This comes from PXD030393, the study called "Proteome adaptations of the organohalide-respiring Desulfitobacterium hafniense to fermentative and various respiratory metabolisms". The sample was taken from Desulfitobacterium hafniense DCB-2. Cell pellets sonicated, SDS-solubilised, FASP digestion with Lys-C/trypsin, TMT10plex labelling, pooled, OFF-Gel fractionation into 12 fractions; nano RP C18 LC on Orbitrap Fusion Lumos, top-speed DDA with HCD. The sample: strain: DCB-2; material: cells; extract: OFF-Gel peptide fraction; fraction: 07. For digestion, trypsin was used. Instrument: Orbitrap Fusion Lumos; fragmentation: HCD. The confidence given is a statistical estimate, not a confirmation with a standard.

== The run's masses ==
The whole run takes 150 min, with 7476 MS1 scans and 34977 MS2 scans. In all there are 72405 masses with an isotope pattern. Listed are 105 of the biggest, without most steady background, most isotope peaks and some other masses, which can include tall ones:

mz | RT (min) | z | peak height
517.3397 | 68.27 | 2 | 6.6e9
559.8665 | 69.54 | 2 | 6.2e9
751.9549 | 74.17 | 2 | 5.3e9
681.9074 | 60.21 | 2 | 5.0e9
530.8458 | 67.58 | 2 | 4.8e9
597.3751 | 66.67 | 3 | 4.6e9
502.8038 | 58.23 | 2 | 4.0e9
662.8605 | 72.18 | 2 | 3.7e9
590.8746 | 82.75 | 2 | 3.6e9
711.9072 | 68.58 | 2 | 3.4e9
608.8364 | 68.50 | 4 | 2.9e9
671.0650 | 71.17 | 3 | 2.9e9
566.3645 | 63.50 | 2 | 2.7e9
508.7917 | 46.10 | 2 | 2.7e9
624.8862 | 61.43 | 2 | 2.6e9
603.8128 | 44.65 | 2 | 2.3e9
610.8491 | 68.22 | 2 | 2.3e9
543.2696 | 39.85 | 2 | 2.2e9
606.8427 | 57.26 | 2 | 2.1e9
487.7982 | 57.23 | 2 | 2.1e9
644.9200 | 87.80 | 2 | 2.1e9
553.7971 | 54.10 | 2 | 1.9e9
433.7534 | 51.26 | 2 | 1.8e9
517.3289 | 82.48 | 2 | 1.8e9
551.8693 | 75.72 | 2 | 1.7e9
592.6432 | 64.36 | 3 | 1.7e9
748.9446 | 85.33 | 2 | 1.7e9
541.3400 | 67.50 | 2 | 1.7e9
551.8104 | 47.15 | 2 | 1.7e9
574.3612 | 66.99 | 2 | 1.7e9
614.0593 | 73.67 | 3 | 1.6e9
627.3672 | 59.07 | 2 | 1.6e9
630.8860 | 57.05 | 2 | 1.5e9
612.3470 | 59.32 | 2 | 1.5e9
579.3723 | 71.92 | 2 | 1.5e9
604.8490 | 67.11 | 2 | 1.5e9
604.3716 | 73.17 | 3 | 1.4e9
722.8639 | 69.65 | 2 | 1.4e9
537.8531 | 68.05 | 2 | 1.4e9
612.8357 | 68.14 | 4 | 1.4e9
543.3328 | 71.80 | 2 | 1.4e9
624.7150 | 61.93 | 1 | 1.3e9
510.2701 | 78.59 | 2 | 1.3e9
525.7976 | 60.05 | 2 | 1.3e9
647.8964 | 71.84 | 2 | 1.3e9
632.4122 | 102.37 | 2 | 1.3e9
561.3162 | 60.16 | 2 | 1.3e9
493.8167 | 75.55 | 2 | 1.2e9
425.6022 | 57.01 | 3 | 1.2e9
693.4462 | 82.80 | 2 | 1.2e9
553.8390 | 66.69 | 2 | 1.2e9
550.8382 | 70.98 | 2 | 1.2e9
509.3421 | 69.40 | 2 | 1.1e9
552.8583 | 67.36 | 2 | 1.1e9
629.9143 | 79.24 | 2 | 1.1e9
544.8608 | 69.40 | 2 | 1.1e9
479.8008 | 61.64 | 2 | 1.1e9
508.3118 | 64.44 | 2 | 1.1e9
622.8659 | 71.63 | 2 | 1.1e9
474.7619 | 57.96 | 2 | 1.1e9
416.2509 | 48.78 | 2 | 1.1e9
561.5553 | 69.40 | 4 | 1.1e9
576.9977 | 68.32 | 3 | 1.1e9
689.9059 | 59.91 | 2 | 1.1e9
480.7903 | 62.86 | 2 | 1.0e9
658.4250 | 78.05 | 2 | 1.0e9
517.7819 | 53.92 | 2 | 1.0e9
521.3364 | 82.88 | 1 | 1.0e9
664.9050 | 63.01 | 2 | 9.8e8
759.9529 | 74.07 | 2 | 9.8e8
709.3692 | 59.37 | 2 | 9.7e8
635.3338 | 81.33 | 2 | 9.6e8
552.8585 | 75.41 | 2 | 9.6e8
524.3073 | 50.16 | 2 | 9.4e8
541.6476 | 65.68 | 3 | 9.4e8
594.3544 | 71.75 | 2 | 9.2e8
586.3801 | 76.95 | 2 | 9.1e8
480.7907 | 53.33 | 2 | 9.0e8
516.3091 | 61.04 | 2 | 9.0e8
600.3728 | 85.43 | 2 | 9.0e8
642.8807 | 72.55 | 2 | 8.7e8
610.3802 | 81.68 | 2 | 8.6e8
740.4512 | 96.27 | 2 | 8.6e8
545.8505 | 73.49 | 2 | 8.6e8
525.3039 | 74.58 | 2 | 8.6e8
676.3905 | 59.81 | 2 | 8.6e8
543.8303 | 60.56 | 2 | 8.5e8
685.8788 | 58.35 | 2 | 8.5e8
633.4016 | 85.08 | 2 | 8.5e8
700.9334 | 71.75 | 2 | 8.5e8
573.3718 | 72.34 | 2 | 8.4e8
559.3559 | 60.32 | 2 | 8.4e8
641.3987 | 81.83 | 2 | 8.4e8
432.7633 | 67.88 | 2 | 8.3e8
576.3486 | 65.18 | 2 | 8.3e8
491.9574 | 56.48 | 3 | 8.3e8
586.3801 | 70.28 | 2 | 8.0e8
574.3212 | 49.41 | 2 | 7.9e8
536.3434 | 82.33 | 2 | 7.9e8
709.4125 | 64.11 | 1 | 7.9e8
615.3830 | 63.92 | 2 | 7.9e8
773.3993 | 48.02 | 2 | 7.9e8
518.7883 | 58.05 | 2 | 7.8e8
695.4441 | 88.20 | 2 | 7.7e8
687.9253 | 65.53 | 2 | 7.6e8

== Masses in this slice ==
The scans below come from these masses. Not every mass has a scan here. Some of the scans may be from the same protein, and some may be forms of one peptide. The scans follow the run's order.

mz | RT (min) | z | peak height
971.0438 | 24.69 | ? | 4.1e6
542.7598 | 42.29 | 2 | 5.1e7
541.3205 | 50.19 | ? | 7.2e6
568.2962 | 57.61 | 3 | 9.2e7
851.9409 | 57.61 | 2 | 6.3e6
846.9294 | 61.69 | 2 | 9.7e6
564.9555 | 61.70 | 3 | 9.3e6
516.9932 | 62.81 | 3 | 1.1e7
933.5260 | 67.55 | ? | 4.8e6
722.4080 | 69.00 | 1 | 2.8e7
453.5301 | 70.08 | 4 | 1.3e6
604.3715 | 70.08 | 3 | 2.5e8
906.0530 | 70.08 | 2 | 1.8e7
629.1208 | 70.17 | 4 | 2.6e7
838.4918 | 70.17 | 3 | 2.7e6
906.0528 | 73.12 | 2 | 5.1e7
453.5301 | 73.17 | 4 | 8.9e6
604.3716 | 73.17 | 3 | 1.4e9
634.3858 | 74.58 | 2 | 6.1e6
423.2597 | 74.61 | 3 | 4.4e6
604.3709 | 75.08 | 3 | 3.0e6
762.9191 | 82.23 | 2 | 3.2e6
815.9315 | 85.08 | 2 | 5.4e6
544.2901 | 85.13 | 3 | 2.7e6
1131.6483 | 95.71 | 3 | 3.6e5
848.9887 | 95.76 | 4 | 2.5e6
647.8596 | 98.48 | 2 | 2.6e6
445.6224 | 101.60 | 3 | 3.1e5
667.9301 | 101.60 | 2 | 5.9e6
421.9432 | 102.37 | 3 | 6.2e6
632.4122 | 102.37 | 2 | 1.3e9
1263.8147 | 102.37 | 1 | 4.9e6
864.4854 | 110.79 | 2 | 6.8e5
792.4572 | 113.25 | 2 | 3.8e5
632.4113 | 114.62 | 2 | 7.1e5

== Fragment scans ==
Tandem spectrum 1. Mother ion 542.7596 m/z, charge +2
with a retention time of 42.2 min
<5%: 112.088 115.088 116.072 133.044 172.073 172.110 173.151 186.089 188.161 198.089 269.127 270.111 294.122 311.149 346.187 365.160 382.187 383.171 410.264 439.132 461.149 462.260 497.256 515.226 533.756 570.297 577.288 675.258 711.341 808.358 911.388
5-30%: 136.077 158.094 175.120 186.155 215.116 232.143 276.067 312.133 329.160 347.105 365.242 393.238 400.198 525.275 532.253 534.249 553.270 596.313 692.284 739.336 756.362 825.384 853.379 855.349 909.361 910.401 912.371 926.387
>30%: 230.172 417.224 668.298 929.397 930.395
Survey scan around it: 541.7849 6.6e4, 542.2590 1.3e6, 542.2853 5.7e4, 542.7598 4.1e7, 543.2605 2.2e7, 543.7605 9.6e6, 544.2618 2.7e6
Match: [TMT6plex]-YC[Carbamidomethyl]DANGR (prob. 0.99)
Source protein: Peptidoglycan-binding LysM (Dhaf_2242, B8FSR2)
Annotated peaks: y1+ at 175.120, y2+ at 232.143, y3+ at 346.187, y4+ at 417.224, y5+ at 532.253, y6+ at 692.284, b1+ at 393.238, b2+ at 553.270, b3+ at 668.298, b4+ at 739.336, b5+ at 853.379, b6+ at 910.401, y1-NH3+ at 158.094, y2-NH3+ at 215.116, y3-NH3+ at 329.160, y4-NH3+ at 400.198, y5-NH3+ at 515.226, y6-NH3+ at 675.258, a1+ at 365.242, a2+ at 525.275, a4+ at 711.341, a5+ at 825.384, parent-H2O++ at 533.756, parent-NH3++ at 534.249, int(NG) at 172.073, int(AN) at 186.089, int(C[Carbamidomethyl]D) at 276.067, int(C[Carbamidomethyl]DA) at 347.105, int(C[Carbamidomethyl]DAN) at 461.149, immonium R-NH3 at 112.088, immonium C(cam) at 133.044, immonium Y at 136.077, tag ion at 230.172

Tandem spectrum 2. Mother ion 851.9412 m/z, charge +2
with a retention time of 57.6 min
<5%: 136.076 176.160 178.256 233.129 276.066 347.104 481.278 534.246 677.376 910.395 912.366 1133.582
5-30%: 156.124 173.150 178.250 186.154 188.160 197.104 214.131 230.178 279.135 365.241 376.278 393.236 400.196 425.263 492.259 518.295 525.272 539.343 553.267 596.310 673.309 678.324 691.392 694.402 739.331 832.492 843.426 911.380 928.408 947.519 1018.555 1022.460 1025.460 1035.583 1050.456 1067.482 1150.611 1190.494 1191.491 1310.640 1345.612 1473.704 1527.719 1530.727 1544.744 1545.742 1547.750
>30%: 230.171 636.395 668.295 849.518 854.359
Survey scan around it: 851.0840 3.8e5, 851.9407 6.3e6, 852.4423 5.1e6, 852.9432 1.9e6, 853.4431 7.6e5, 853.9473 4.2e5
Relative to scan 1, this peptide measures about 618.36 Da heavier. Recurring here: that scan's b1+, b2+, b3+ and b4+. Moved by the same mass: that scan's y4+ to 1035.583 (y7+ here), y5+ to 1150.611 (y8+ here), y6+ to 1310.640 (y9+ here).
Match: [TMT6plex]-YC[Carbamidomethyl]DAN[Deamidated]GRPYK[TMT6plex] (prob. 0.99)
Source protein: Peptidoglycan-binding LysM (Dhaf_2242, B8FSR2)
Annotated peaks: y1+ at 376.278, y2+ at 539.343, y3+ at 636.395, y5+ at 849.518, y5++ at 425.263, y7+ at 1035.583, y7++ at 518.295, y8+ at 1150.611, y9+ at 1310.640, b1+ at 393.236, b2+ at 553.267, b3+ at 668.295, b4+ at 739.331, b5+ at 854.359, b6+ at 911.380, b7+ at 1067.482, b7++ at 534.246, y5-NH3+ at 832.492, y6-NH3+ at 947.519, y7-NH3+ at 1018.555, y8-NH3+ at 1133.582, b7-NH3+ at 1050.456, a1+ at 365.241, a2+ at 525.272, parent-NH3++ at 843.426, int(GR) at 214.131, int(C[Carbamidomethyl]D) at 276.066, int(C[Carbamidomethyl]DA) at 347.104, int(AN[Deamidated]GR) at 400.196, immonium Y at 136.076, tag ion at 230.171

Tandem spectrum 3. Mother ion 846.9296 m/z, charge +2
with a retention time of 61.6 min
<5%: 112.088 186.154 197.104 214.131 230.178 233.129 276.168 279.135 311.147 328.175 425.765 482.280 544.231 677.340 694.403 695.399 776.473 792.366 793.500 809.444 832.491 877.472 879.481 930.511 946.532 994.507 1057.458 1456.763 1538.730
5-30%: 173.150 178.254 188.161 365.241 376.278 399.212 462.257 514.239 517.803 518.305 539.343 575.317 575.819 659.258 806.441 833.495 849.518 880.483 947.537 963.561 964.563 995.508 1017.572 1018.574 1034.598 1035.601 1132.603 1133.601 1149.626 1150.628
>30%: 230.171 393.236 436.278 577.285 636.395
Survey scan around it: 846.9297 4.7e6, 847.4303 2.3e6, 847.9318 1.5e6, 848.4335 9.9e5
Against scan 2, this peptide measures about 10.02 Da lighter. Recurring here: scan 2's b1+, y1+, y2+, y3+ and y5+. Shifted by that mass: that scan's b7+ to 1057.458.
Match: [TMT6plex]-YC[Trioxidation]DANGRPYK[TMT6plex] (prob. 0.90)
Source protein: Peptidoglycan-binding LysM (Dhaf_2242, B8FSR2)
Annotated peaks: y1+ at 376.278, y2+ at 539.343, y3+ at 636.395, y5+ at 849.518, y6+ at 963.561, y6++ at 482.280, y7+ at 1034.598, y7++ at 517.803, y8+ at 1149.626, y8++ at 575.317, b1+ at 393.236, b2+ at 544.231, b3+ at 659.258, b7+ at 1057.458, y5-NH3+ at 832.491, y6-NH3+ at 946.532, y7-NH3+ at 1017.572, y8-NH3+ at 1132.603, a1+ at 365.241, int(NGR) at 328.175, int(ANGR) at 399.212, immonium R-NH3 at 112.088, tag ion at 230.171, y6+ iso1 at 964.563, y7-NH3+ iso1 at 1018.574, y8-NH3+ iso1 at 1133.601

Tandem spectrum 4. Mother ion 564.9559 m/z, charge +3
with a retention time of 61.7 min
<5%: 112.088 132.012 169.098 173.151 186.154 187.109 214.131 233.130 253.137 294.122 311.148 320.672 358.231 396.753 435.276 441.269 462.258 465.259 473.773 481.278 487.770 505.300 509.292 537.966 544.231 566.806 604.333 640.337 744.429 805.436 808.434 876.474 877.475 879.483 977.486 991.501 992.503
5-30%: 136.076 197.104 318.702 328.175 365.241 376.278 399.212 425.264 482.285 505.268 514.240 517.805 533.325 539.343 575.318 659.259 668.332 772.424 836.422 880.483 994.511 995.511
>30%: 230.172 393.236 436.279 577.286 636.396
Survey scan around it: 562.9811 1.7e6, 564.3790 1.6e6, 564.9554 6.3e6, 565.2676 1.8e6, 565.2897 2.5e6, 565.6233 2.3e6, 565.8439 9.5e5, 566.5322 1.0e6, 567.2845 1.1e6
The same neutral mass as scan 3, in a different charge state and at about the same time. Shared peaks include that scan's b2+, b3+, y1+, y2+, y3+, y6++, y7++ and y8++.
Match: [TMT6plex]-YC[Trioxidation]DANGRPYK[TMT6plex] (prob. 0.90)
Source protein: Peptidoglycan-binding LysM (Dhaf_2242, B8FSR2)
Annotated peaks: y1+ at 376.278, y2+ at 539.343, y3+ at 636.396, y3++ at 318.702, y4++ at 396.753, y5++ at 425.264, y6++ at 482.285, y7++ at 517.805, y8++ at 575.318, b1+ at 393.236, b2+ at 544.231, b3+ at 659.259, y6-NH3++ at 473.773, y7-NH3++ at 509.292, y8-NH3++ at 566.806, a1+ at 365.241, int(GR) at 214.131, int(NGR) at 328.175, int(ANGR) at 399.212, immonium R-NH3 at 112.088, immonium Y at 136.076, tag ion at 230.172

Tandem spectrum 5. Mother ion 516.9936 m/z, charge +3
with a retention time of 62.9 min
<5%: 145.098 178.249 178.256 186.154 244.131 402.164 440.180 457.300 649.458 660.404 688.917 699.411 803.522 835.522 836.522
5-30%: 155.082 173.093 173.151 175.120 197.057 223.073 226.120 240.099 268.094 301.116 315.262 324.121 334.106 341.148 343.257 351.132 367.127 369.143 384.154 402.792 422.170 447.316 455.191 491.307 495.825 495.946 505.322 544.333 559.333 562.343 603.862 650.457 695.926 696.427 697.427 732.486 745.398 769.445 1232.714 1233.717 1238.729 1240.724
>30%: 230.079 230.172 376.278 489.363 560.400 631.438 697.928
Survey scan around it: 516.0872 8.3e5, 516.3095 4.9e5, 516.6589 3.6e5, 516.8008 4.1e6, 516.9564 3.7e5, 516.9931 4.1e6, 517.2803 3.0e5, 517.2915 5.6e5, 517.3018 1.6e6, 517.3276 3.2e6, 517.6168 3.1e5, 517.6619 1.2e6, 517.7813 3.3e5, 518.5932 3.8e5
Match: [TMT6plex]-LTDADK[TMT6plex]AK[TMT6plex] (prob. 0.99)
Source protein: Peptidoglycan-binding LysM (Dhaf_2242, B8FSR2)
Annotated peaks: y1+ at 376.278, y2+ at 447.316, y3++ at 402.792, y5++ at 495.825, y7++ at 603.862, b1+ at 343.257, b3+ at 559.333, b5+ at 745.398, y6-H2O++ at 544.333, a1+ at 315.262, tag ion at 230.172

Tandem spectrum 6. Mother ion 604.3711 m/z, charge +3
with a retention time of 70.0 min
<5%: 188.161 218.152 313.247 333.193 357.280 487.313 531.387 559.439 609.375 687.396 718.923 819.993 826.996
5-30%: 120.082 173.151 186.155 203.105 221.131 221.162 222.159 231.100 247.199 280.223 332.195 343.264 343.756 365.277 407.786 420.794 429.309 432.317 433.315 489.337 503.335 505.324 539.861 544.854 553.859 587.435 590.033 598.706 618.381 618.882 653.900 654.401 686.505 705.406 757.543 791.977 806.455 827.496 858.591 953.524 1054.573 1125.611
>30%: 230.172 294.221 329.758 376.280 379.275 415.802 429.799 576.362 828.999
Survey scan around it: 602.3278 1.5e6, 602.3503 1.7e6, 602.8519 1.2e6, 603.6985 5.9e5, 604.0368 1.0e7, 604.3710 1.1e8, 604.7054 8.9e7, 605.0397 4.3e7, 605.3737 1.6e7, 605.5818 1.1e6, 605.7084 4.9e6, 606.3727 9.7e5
Match: [TMT6plex]-K[TMT6plex]VATFTEAEK[TMT6plex] (prob. 0.99)
Source protein: Peptidoglycan-binding LysM (Dhaf_2242, B8FSR2)
Annotated peaks: y1+ at 376.280, y2+ at 505.324, y3+ at 576.362, y4+ at 705.406, y5+ at 806.455, y6+ at 953.524, y7+ at 1054.573, y8+ at 1125.611, b1+ at 587.435, b1++ at 294.221, b2+ at 686.505, b2++ at 343.756, b3+ at 757.543, b3++ at 379.275, b4+ at 858.591, b4++ at 429.799, b5++ at 503.335, b6++ at 553.859, b7++ at 618.381, b8++ at 653.900, y2-H2O+ at 487.313, y4-H2O+ at 687.396, b4-H2O++ at 420.794, b6-H2O++ at 544.854, b7-H2O++ at 609.375, a1+ at 559.439, int(TE-CO) at 203.105, int(TE) at 231.100, immonium F at 120.082, tag ion at 230.172, b7++ iso1 at 618.882, b8++ iso1 at 654.401

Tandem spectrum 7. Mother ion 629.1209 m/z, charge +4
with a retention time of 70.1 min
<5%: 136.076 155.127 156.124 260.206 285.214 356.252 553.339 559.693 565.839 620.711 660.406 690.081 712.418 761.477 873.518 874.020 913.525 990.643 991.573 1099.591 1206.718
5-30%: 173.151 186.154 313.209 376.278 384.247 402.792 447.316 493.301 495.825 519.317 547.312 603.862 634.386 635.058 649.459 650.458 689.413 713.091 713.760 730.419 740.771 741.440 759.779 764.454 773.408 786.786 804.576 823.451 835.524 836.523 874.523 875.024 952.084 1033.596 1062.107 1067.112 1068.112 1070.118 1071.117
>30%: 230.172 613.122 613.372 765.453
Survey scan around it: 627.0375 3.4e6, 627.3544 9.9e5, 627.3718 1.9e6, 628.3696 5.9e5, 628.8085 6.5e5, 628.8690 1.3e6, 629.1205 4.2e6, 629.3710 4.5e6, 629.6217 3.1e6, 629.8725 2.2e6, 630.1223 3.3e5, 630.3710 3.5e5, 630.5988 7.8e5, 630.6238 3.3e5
Compared with scan 5, the neutral mass is about 964.50 Da heavier. Shared peaks include that scan's y1+, y2+, y3++, y5++ and y7++.
Match: [TMT6plex]-M[Oxidation]AYPEK[TMT6plex]LTDADK[TMT6plex]AK[TMT6plex] (prob. 0.99)
Source protein: Peptidoglycan-binding LysM (Dhaf_2242, B8FSR2)
Annotated peaks: y1+ at 376.278, y2+ at 447.316, y3+ at 804.576, y3++ at 402.792, y5+ at 990.643, y5++ at 495.825, y6++ at 553.339, y7+ at 1206.718, y7++ at 603.862, y8++ at 660.406, y9+++ at 559.693, y11++ at 952.084, y11+++ at 635.058, y12+++ at 689.413, y13+++ at 713.091, b2-CH4SO+ at 384.247, b3-CH4SO+ at 547.312, b5-CH4SO+ at 773.408, parent-CH4SO++++ at 613.122, int(PEK[TMT6plex]LTD) at 913.525, immonium Y at 136.076, tag ion at 230.172, parent-CH4SO++++ iso1 at 613.372

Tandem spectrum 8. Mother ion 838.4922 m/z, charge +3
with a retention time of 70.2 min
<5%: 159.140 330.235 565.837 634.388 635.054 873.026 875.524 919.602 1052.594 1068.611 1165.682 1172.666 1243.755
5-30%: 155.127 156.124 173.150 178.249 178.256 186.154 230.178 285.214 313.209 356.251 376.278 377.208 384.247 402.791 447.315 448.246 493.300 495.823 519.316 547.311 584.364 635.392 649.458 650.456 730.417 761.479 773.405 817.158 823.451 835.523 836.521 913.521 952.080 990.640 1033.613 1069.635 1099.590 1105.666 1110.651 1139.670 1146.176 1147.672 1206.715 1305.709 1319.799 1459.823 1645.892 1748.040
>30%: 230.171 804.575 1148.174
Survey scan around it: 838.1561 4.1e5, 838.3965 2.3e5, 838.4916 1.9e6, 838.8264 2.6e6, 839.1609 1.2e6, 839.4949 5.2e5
Same neutral mass as scan 7, at another charge and at about the same time. Shared peaks include that scan's y2+, y3+, y3++, y5+, y5++, y7+, y11++ and y11+++.
Match: [TMT6plex]-M[Oxidation]AYPEK[TMT6plex]LTDADK[TMT6plex]AK[TMT6plex] (prob. 0.99)
Source protein: Peptidoglycan-binding LysM (Dhaf_2242, B8FSR2)
Annotated peaks: y1+ at 376.278, y2+ at 447.315, y3+ at 804.575, y3++ at 402.791, y4+ at 919.602, y5+ at 990.640, y5++ at 495.823, y6+ at 1105.666, y7+ at 1206.715, y8+ at 1319.799, y11++ at 952.080, y11+++ at 635.054, y12++ at 1033.613, b1+ at 377.208, b2+ at 448.246, b2-CH4SO+ at 384.247, b3-CH4SO+ at 547.311, b5-CH4SO+ at 773.405, b7-CH4SO+ at 1243.755, b9-CH4SO+ at 1459.823, b11-CH4SO+ at 1645.892, parent-CH4SO+++ at 817.158, int(PEK[TMT6plex]) at 584.364, int(PEK[TMT6plex]LTD) at 913.521, tag ion at 230.171, y11+++ iso1 at 635.392

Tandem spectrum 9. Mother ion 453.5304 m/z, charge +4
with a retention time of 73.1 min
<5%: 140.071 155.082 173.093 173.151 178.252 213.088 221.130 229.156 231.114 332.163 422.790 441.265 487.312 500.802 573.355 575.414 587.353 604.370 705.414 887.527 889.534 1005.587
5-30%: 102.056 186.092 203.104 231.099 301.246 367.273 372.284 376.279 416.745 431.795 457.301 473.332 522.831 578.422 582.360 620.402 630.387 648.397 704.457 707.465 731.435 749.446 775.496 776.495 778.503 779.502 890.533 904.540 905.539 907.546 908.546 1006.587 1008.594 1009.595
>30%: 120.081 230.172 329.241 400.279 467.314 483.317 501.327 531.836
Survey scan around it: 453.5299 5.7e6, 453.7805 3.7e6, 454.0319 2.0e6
Match: [TMT6plex]-VATFTEAEK[TMT6plex]K[TMT6plex] (prob. 0.99)
Source protein: Peptidoglycan-binding LysM (Dhaf_2242, B8FSR2)
Annotated peaks: y1+ at 376.279, y2++ at 367.273, y3++ at 431.795, y4++ at 467.314, y5++ at 531.836, y6++ at 582.360, b1+ at 329.241, b2+ at 400.279, b3+ at 501.327, b4+ at 648.397, b5+ at 749.446, y3-H2O++ at 422.790, y5-H2O++ at 522.831, y6-H2O++ at 573.355, b3-H2O+ at 483.317, b4-H2O+ at 630.387, b5-H2O+ at 731.435, a1+ at 301.246, a2+ at 372.284, a3+ at 473.332, a4+ at 620.402, parent+++ at 604.370, int(AT-H2O) at 155.082, int(AT) at 173.093, int(TE-CO) at 203.104, int(TE-H2O) at 213.088, int(TE) at 231.099, int(EK[TMT6plex]) at 487.312, immonium E at 102.056, immonium F at 120.081, tag ion at 230.172

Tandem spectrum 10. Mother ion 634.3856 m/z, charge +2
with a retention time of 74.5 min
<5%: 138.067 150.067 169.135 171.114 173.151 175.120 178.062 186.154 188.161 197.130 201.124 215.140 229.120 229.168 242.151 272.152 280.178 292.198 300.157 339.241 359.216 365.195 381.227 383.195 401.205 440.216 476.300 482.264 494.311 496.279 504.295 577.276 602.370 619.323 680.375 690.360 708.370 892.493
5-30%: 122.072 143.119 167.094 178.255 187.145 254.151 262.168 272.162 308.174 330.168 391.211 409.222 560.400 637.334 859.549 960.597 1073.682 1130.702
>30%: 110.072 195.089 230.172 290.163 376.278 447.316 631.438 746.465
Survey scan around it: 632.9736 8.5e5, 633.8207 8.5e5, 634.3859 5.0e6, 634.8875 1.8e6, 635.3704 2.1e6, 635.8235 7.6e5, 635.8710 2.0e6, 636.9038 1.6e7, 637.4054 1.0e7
Match: HGLTIDALAK[TMT6plex] (prob. 0.99)
Source protein: Peptidoglycan-binding LysM (Dhaf_2242, B8FSR2)
Annotated peaks: y1+ at 376.278, y2+ at 447.316, y3+ at 560.400, y4+ at 631.438, y5+ at 746.465, y6+ at 859.549, y7+ at 960.597, y8+ at 1073.682, y9+ at 1130.702, b2+ at 195.089, b3+ at 308.174, b4+ at 409.222, b6+ at 637.334, b7+ at 708.370, b9+ at 892.493, b3-H2O+ at 290.163, b4-H2O+ at 391.211, b5-H2O+ at 504.295, b6-H2O+ at 619.323, b7-H2O+ at 690.360, a2+ at 167.094, a3+ at 280.178, a4+ at 381.227, a7+ at 680.375, int(GL-CO) at 143.119, int(GL) at 171.114, int(LT-CO) at 187.145, int(LT-H2O) at 197.130, int(ID-CO) at 201.124, int(LT) at 215.140, int(ID) at 229.120, int(GLT-H2O) at 254.151, int(GLT) at 272.162, int(IDA) at 300.157, int(TID) at 330.168, int(TIDA) at 401.205, immonium H at 110.072, tag ion at 230.172

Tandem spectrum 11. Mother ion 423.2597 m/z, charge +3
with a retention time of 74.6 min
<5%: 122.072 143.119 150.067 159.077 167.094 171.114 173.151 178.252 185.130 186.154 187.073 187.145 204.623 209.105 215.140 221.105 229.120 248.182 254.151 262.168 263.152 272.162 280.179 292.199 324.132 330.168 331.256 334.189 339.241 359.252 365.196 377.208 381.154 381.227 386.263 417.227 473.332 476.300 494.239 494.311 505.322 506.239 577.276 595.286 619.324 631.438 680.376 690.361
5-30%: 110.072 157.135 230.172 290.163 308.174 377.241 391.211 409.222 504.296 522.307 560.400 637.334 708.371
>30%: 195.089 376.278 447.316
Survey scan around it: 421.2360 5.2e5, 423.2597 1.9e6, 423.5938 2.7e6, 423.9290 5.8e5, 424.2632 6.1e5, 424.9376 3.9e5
Same neutral mass as scan 10, in a different charge state and at about the same time. Shared peaks include scan 10's b3+, b4+, b6+, b7+, y1+, y2+, y3+ and y4+.
Match: HGLTIDALAK[TMT6plex] (prob. 0.99)
Source protein: Peptidoglycan-binding LysM (Dhaf_2242, B8FSR2)
Annotated peaks: y1+ at 376.278, y2+ at 447.316, y3+ at 560.400, y4+ at 631.438, b2+ at 195.089, b3+ at 308.174, b4+ at 409.222, b5+ at 522.307, b6+ at 637.334, b7+ at 708.371, y1-NH3+ at 359.252, b3-H2O+ at 290.163, b4-H2O+ at 391.211, b5-H2O+ at 504.296, b6-H2O+ at 619.324, b7-H2O+ at 690.361, a2+ at 167.094, a3+ at 280.179, a4+ at 381.227, a5+ at 494.311, a7+ at 680.376, int(GL-CO) at 143.119, int(AL-CO) at 157.135, int(DA-CO) at 159.077, int(GL) at 171.114, int(AL) at 185.130, int(DA) at 187.073, int(LT-CO) at 187.145, int(LT) at 215.140, int(ID) at 229.120, int(GLT-H2O) at 254.151, int(GLT) at 272.162, int(TID) at 330.168, immonium H at 110.072, tag ion at 230.172

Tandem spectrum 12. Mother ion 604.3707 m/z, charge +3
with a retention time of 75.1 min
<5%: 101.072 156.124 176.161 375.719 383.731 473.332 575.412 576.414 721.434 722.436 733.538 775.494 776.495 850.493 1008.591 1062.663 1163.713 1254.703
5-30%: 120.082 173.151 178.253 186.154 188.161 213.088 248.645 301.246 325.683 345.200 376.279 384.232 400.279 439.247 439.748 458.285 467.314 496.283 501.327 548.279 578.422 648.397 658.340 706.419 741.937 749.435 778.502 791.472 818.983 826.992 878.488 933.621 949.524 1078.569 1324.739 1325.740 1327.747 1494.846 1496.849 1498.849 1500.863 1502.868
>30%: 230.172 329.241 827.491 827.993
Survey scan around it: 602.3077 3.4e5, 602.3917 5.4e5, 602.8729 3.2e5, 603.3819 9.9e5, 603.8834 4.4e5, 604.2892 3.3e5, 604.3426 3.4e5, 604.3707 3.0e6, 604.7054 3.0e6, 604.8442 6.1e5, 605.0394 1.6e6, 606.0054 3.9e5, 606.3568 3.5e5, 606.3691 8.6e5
The same neutral mass as scan 9, at another charge, but 2 min later. Shared peaks include that scan's b1+, b2+, b3+, b4+, y1+ and y4++.
Match: [TMT6plex]-VATFTEAEK[TMT6plex]K[TMT6plex] (prob. 0.99)
Source protein: Peptidoglycan-binding LysM (Dhaf_2242, B8FSR2)
Annotated peaks: y1+ at 376.279, y2+ at 733.538, y4+ at 933.621, y4++ at 467.314, y5+ at 1062.663, y6+ at 1163.713, y8++ at 706.419, y9++ at 741.937, b1+ at 329.241, b2+ at 400.279, b3+ at 501.327, b4+ at 648.397, b6+ at 878.488, b7+ at 949.524, b8+ at 1078.569, a1+ at 301.246, a3+ at 473.332, a6+ at 850.493, immonium F at 120.082, tag ion at 230.172

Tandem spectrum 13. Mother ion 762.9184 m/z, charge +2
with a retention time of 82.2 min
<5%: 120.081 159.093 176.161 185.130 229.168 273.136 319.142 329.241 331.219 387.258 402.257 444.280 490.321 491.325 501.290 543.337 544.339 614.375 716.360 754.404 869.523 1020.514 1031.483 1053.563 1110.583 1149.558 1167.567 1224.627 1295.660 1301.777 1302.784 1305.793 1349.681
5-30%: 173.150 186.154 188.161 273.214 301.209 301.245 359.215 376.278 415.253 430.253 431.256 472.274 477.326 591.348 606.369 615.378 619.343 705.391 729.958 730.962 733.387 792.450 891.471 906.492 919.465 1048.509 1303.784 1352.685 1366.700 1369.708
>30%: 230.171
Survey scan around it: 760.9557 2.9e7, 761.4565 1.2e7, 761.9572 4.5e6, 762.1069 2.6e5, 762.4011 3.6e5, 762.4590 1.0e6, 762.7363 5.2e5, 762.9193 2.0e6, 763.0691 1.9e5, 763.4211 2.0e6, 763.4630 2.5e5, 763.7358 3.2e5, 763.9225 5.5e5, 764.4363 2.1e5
Match: [TMT6plex]-ANGFNWETK[TMT6plex] (prob. 0.99)
Source protein: Peptidoglycan-binding LysM (Dhaf_2242, B8FSR2)
Annotated peaks: y1+ at 376.278, y2+ at 477.326, y3+ at 606.369, y4+ at 792.450, y5+ at 906.492, y6+ at 1053.563, y7+ at 1110.583, y8+ at 1224.627, b1+ at 301.209, b2+ at 415.253, b3+ at 472.274, b4+ at 619.343, b5+ at 733.387, b6+ at 919.465, b7+ at 1048.509, b8+ at 1149.558, b5-NH3+ at 716.360, b7-NH3+ at 1031.483, a1+ at 273.214, a2+ at 387.258, a3+ at 444.280, a4+ at 591.348, a5+ at 705.391, a6+ at 891.471, a7+ at 1020.514, parent-NH3++ at 754.404, int(NGF) at 319.142, immonium F at 120.081, immonium W at 159.093, tag ion at 230.171

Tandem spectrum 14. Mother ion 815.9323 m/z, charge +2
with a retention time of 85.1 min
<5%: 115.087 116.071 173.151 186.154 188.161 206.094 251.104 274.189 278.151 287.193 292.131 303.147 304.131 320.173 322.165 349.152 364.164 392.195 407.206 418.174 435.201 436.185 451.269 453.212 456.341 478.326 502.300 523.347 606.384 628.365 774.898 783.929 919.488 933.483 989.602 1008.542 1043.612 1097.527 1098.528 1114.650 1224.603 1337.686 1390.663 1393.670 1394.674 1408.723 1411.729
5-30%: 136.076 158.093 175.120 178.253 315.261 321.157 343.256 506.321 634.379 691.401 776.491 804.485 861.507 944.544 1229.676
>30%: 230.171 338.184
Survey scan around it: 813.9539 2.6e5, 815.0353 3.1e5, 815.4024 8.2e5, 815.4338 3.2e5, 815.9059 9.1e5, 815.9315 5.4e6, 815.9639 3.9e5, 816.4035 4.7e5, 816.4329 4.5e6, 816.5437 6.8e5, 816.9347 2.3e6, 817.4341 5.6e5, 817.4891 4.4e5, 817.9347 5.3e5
Match: [TMT6plex]-LYQGIGM[Oxidation]VAN[Deamidated]YR (prob. 0.99)
Source protein: Peptidoglycan-binding LysM (Dhaf_2242, B8FSR2)
Annotated peaks: y1+ at 175.120, y2+ at 338.184, y3+ at 453.212, b1+ at 343.256, b2+ at 506.321, b3+ at 634.379, b4+ at 691.401, b5+ at 804.485, b6+ at 861.507, b7+ at 1008.542, y1-NH3+ at 158.093, y2-H2O+ at 320.173, y2-NH3+ at 321.157, y3-H2O+ at 435.201, y3-NH3+ at 436.185, y9-CH4SO+ at 933.483, y11-CH4SO+ at 1224.603, b7-CH4SO+ at 944.544, b8-CH4SO+ at 1043.612, b9-CH4SO+ at 1114.650, b10-CH4SO+ at 1229.676, a1+ at 315.261, a2+ at 478.326, a3+ at 606.384, a5+ at 776.491, parent-CH4SO++ at 783.929, int(YQ) at 292.131, int(YQG) at 349.152, immonium Y at 136.076, tag ion at 230.171

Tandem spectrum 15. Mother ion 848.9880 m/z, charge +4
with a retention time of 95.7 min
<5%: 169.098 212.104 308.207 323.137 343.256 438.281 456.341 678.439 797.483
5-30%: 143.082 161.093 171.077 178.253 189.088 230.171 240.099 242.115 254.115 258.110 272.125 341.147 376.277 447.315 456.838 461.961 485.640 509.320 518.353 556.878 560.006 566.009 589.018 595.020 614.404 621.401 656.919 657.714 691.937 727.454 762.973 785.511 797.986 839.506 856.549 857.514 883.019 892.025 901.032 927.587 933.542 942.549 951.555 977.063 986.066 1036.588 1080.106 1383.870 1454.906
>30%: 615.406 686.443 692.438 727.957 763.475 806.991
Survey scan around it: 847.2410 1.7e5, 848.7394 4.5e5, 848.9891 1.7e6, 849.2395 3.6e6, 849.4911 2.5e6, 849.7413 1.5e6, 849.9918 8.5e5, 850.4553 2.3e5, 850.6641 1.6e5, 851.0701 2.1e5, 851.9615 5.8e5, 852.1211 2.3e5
Match: [TMT6plex]-ILVK[TMT6plex]AEEAAAASTSTSTSTSTAAVAPAAK[TMT6plex] (prob. 0.99)
Source protein: Peptidoglycan-binding LysM (Dhaf_2242, B8FSR2)
Annotated peaks: y1+ at 376.277, y2+ at 447.315, y3+ at 518.353, y4+ at 615.406, y4++ at 308.207, y5+ at 686.443, y6+ at 785.511, y7+ at 856.549, y8+ at 927.587, b1+ at 343.256, b2+ at 456.341, b4++ at 456.838, b6++ at 556.878, b7++ at 621.401, b8++ at 656.919, b9+ at 1383.870, b9++ at 692.438, b10+ at 1454.906, b10++ at 727.957, b11++ at 763.475, b12++ at 806.991, b13++ at 857.514, b14++ at 901.032, b15++ at 951.555, b12-H2O++ at 797.986, b14-H2O++ at 892.025, b15-H2O++ at 942.549, b16-H2O++ at 986.066, b17-H2O++ at 1036.588, b18-H2O++ at 1080.106, int(AA) at 143.082, int(ST-CO) at 161.093, int(AP) at 169.098, int(ST-H2O) at 171.077, int(ST) at 189.088, int(EAA-H2O) at 254.115, int(EAA) at 272.125, tag ion at 230.171

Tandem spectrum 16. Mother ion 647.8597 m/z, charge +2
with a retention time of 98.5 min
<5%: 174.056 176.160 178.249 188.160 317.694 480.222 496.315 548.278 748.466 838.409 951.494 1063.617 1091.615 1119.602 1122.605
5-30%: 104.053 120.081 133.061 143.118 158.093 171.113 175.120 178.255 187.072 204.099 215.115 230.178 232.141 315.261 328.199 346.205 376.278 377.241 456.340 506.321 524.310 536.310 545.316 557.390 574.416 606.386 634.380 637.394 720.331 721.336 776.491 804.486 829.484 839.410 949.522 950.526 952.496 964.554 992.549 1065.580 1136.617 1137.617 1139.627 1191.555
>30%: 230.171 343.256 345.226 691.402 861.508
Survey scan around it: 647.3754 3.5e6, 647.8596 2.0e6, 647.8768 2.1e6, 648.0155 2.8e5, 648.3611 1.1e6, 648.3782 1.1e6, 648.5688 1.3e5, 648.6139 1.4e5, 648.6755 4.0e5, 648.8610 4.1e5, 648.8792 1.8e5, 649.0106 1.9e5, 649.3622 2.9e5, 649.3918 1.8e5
Relative to scan 14, this peptide measures about 336.15 Da lighter. The peaks in common include that scan's b1+, b2+, b3+, b4+, b5+ and b6+.
Match: [TMT6plex]-LYQGIGMVAN (prob. 0.99)
Source protein: Peptidoglycan-binding LysM (Dhaf_2242, B8FSR2)
Annotated peaks: y1+ at 133.061, y2+ at 204.099, b1+ at 343.256, b2+ at 506.321, b3+ at 634.380, b4+ at 691.402, b5+ at 804.486, b6+ at 861.508, b7+ at 992.549, b8+ at 1091.615, y2-NH3+ at 187.072, a1+ at 315.261, a3+ at 606.386, a5+ at 776.491, a7+ at 964.554, a8+ at 1063.617, immonium M at 104.053, tag ion at 230.171

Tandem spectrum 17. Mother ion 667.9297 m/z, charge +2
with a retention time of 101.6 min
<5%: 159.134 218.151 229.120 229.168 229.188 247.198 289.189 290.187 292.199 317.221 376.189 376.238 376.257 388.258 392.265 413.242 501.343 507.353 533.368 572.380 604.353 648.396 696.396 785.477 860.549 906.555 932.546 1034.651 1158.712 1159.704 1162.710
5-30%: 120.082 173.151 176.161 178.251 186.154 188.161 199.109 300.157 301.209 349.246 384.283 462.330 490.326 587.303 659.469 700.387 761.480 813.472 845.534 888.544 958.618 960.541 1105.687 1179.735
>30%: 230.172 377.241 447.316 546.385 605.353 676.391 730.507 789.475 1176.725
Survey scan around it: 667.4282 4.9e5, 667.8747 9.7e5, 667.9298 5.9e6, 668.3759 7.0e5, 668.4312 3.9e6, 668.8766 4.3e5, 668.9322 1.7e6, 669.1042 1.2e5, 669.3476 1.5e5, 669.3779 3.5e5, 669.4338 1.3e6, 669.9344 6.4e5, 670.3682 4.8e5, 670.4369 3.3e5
Match: [TMT6plex]-FIDALVK[TMT6plex]A (prob. 0.99)
Source protein: Peptidoglycan-binding LysM (Dhaf_2242, B8FSR2)
Annotated peaks: y2+ at 447.316, y3+ at 546.385, y4+ at 659.469, y5+ at 730.507, y6+ at 845.534, y7+ at 958.618, b1+ at 377.241, b2+ at 490.326, b3+ at 605.353, b4+ at 676.391, b5+ at 789.475, b6+ at 888.544, a1+ at 349.246, a2+ at 462.330, a4+ at 648.396, a5+ at 761.480, a6+ at 860.549, int(ID) at 229.120, int(IDA) at 300.157, int(IDAL) at 413.242, immonium F at 120.082, tag ion at 230.172

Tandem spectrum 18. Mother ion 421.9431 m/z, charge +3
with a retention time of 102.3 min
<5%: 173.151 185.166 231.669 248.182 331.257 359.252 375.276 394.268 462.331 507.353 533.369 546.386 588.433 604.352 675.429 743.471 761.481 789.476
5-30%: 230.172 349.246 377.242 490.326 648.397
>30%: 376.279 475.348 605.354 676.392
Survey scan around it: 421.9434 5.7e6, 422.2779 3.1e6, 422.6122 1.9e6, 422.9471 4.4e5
Relative to scan 17, this peptide measures about 71.04 Da lighter. Recurring here: that scan's b1+, b2+, b3+, b4+ and b5+. Moved by the same mass: scan 17's y2+ to 376.279 (y1+ here), y3+ to 475.348 (y2+ here), y4+ to 588.433 (y3+ here).
Match: [TMT6plex]-FIDALVK[TMT6plex] (prob. 0.99)
Source protein: Peptidoglycan-binding LysM (Dhaf_2242, B8FSR2)
Annotated peaks: y1+ at 376.279, y2+ at 475.348, y3+ at 588.433, b1+ at 377.242, b2+ at 490.326, b3+ at 605.354, b4+ at 676.392, b5+ at 789.476, y1-NH3+ at 359.252, a1+ at 349.246, a2+ at 462.331, a4+ at 648.397, a5+ at 761.481, tag ion at 230.172

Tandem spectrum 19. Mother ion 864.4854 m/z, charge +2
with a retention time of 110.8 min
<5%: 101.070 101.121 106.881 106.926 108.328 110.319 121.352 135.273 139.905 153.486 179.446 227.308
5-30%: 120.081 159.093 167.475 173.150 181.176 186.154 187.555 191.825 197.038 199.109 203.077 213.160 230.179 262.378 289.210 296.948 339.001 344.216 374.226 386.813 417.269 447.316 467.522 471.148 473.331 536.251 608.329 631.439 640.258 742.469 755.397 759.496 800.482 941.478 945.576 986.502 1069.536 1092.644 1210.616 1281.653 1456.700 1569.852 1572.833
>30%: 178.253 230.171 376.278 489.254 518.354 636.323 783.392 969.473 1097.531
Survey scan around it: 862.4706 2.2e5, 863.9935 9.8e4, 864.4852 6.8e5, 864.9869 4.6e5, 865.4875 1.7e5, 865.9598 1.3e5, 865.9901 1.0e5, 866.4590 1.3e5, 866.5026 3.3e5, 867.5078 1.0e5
Match: [TMT6plex]-SGDFFWQIAAK[TMT6plex] (prob. 0.99)
Source protein: Peptidoglycan-binding LysM (Dhaf_2242, B8FSR2)
Annotated peaks: y1+ at 376.278, y2+ at 447.316, y3+ at 518.354, y4+ at 631.439, y5+ at 759.496, y6+ at 945.576, y7+ at 1092.644, b2+ at 374.226, b3+ at 489.254, b4+ at 636.323, b5+ at 783.392, b6+ at 969.473, b7+ at 1097.531, b8+ at 1210.616, b9+ at 1281.653, y5-NH3+ at 742.469, a1+ at 289.210, a4+ at 608.329, a5+ at 755.397, a6+ at 941.478, a7+ at 1069.536, immonium F at 120.081, immonium W at 159.093, tag ion at 230.171

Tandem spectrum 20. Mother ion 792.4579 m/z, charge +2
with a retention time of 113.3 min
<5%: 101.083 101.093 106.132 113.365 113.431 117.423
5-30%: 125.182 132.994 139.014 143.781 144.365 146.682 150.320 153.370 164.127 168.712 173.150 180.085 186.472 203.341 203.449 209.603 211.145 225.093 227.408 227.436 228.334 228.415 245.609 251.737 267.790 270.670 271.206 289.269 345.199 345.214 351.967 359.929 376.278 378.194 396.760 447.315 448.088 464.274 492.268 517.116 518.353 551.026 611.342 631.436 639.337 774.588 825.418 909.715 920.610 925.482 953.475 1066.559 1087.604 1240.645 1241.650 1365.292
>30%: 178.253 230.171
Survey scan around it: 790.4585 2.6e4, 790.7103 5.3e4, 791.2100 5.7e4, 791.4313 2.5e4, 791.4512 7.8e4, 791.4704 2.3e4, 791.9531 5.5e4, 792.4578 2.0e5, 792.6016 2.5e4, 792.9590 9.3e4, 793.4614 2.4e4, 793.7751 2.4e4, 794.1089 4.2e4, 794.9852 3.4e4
Against scan 19, this peptide measures about 144.06 Da lighter. Recurring here: scan 19's y1+, y2+, y3+ and y4+. Shifted by that mass: scan 19's b3+ to 345.199 (b1+ here), b4+ to 492.268 (b2+ here), b5+ to 639.337 (b3+ here), b6+ to 825.418 (b4+ here), b7+ to 953.475 (b5+ here).
Match: [TMT6plex]-DFFWQIAAK[TMT6plex] (prob. 0.99)
Source protein: Peptidoglycan-binding LysM (Dhaf_2242, B8FSR2)
Annotated peaks: y1+ at 376.278, y2+ at 447.315, y3+ at 518.353, y4+ at 631.436, b1+ at 345.199, b2+ at 492.268, b3+ at 639.337, b4+ at 825.418, b5+ at 953.475, b6+ at 1066.559, a2+ at 464.274, a3+ at 611.342, a5+ at 925.482, tag ion at 230.171

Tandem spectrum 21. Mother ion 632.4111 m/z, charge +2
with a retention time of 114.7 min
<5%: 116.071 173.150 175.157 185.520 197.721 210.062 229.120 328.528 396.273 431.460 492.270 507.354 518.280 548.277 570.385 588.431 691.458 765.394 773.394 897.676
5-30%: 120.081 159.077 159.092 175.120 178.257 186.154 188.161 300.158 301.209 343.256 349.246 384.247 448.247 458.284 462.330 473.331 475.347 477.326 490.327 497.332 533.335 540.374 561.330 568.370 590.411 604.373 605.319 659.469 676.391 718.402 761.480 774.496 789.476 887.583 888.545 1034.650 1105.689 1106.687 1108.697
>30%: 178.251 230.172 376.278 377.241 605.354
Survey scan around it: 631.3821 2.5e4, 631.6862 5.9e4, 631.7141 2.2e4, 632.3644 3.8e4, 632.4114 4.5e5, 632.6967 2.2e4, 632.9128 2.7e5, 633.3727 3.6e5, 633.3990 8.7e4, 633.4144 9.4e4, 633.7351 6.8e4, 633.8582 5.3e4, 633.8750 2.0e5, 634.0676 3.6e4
Same neutral mass as scan 18, at another charge, but 12 min later. The peaks in common include that scan's b1+, b2+, b3+, b4+, b5+, y1+, y2+ and y3+.
Match: [TMT6plex]-FIDALVK[TMT6plex] (prob. 0.99)
Source protein: Peptidoglycan-binding LysM (Dhaf_2242, B8FSR2)
Annotated peaks: y1+ at 376.278, y2+ at 475.347, y3+ at 588.431, y4+ at 659.469, y5+ at 774.496, y6+ at 887.583, b1+ at 377.241, b2+ at 490.327, b3+ at 605.354, b4+ at 676.391, b5+ at 789.476, b6+ at 888.545, a1+ at 349.246, a2+ at 462.330, a5+ at 761.480, int(IDA) at 300.158, immonium F at 120.081, tag ion at 230.172

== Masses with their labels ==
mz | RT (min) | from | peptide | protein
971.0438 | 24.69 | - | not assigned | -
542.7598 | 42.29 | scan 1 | [TMT6plex]-YC[Carbamidomethyl]DANGR | Peptidoglycan-binding LysM (B8FSR2)
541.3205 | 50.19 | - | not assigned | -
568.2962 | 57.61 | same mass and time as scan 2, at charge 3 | [TMT6plex]-YC[Carbamidomethyl]DAN[Deamidated]GRPYK[TMT6plex] | Peptidoglycan-binding LysM (B8FSR2)
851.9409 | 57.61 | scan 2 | [TMT6plex]-YC[Carbamidomethyl]DAN[Deamidated]GRPYK[TMT6plex] | Peptidoglycan-binding LysM (B8FSR2)
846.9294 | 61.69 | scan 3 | [TMT6plex]-YC[Trioxidation]DANGRPYK[TMT6plex] | Peptidoglycan-binding LysM (B8FSR2)
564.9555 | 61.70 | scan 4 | [TMT6plex]-YC[Trioxidation]DANGRPYK[TMT6plex] | Peptidoglycan-binding LysM (B8FSR2)
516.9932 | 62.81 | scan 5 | [TMT6plex]-LTDADK[TMT6plex]AK[TMT6plex] | Peptidoglycan-binding LysM (B8FSR2)
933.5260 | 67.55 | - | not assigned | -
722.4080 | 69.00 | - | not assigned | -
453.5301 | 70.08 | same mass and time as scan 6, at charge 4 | [TMT6plex]-K[TMT6plex]VATFTEAEK[TMT6plex] | Peptidoglycan-binding LysM (B8FSR2)
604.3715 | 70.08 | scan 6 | [TMT6plex]-K[TMT6plex]VATFTEAEK[TMT6plex] | Peptidoglycan-binding LysM (B8FSR2)
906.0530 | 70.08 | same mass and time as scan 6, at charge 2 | [TMT6plex]-K[TMT6plex]VATFTEAEK[TMT6plex] | Peptidoglycan-binding LysM (B8FSR2)
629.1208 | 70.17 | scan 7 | [TMT6plex]-M[Oxidation]AYPEK[TMT6plex]LTDADK[TMT6plex]AK[TMT6plex] | Peptidoglycan-binding LysM (B8FSR2)
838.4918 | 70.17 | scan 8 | [TMT6plex]-M[Oxidation]AYPEK[TMT6plex]LTDADK[TMT6plex]AK[TMT6plex] | Peptidoglycan-binding LysM (B8FSR2)
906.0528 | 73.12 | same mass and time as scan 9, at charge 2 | [TMT6plex]-VATFTEAEK[TMT6plex]K[TMT6plex] | Peptidoglycan-binding LysM (B8FSR2)
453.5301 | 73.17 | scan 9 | [TMT6plex]-VATFTEAEK[TMT6plex]K[TMT6plex] | Peptidoglycan-binding LysM (B8FSR2)
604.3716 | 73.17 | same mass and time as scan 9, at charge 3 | [TMT6plex]-VATFTEAEK[TMT6plex]K[TMT6plex] | Peptidoglycan-binding LysM (B8FSR2)
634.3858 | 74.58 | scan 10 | HGLTIDALAK[TMT6plex] | Peptidoglycan-binding LysM (B8FSR2)
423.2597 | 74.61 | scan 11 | HGLTIDALAK[TMT6plex] | Peptidoglycan-binding LysM (B8FSR2)
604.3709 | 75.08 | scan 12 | [TMT6plex]-VATFTEAEK[TMT6plex]K[TMT6plex] | Peptidoglycan-binding LysM (B8FSR2)
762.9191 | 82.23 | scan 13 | [TMT6plex]-ANGFNWETK[TMT6plex] | Peptidoglycan-binding LysM (B8FSR2)
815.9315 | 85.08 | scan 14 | [TMT6plex]-LYQGIGM[Oxidation]VAN[Deamidated]YR | Peptidoglycan-binding LysM (B8FSR2)
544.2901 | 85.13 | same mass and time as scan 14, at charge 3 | [TMT6plex]-LYQGIGM[Oxidation]VAN[Deamidated]YR | Peptidoglycan-binding LysM (B8FSR2)
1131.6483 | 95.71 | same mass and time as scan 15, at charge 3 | [TMT6plex]-ILVK[TMT6plex]AEEAAAASTSTSTSTSTAAVAPAAK[TMT6plex] | Peptidoglycan-binding LysM (B8FSR2)
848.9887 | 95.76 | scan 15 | [TMT6plex]-ILVK[TMT6plex]AEEAAAASTSTSTSTSTAAVAPAAK[TMT6plex] | Peptidoglycan-binding LysM (B8FSR2)
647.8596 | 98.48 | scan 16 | [TMT6plex]-LYQGIGMVAN | Peptidoglycan-binding LysM (B8FSR2)
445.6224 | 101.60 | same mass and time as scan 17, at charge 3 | [TMT6plex]-FIDALVK[TMT6plex]A | Peptidoglycan-binding LysM (B8FSR2)
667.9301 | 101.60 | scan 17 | [TMT6plex]-FIDALVK[TMT6plex]A | Peptidoglycan-binding LysM (B8FSR2)
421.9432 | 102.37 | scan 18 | [TMT6plex]-FIDALVK[TMT6plex] | Peptidoglycan-binding LysM (B8FSR2)
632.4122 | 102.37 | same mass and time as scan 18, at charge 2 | [TMT6plex]-FIDALVK[TMT6plex] | Peptidoglycan-binding LysM (B8FSR2)
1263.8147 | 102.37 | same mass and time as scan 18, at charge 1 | [TMT6plex]-FIDALVK[TMT6plex] | Peptidoglycan-binding LysM (B8FSR2)
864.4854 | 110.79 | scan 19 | [TMT6plex]-SGDFFWQIAAK[TMT6plex] | Peptidoglycan-binding LysM (B8FSR2)
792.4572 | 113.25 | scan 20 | [TMT6plex]-DFFWQIAAK[TMT6plex] | Peptidoglycan-binding LysM (B8FSR2)
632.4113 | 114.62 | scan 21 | [TMT6plex]-FIDALVK[TMT6plex] | Peptidoglycan-binding LysM (B8FSR2)

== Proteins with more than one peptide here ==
- Scans 1, 2, 3, 4, 5, 6, 7, 8, 9, 10, 11, 12, 13, 14, 15, 16, 17, 18, 19, 20 and 21: 15 peptides of Peptidoglycan-binding LysM (Dhaf_2242, B8FSR2). These scans cover residues 74-94, 111-139, 141-152, 213-221, 266-299 and 319-326 of its 334 residues.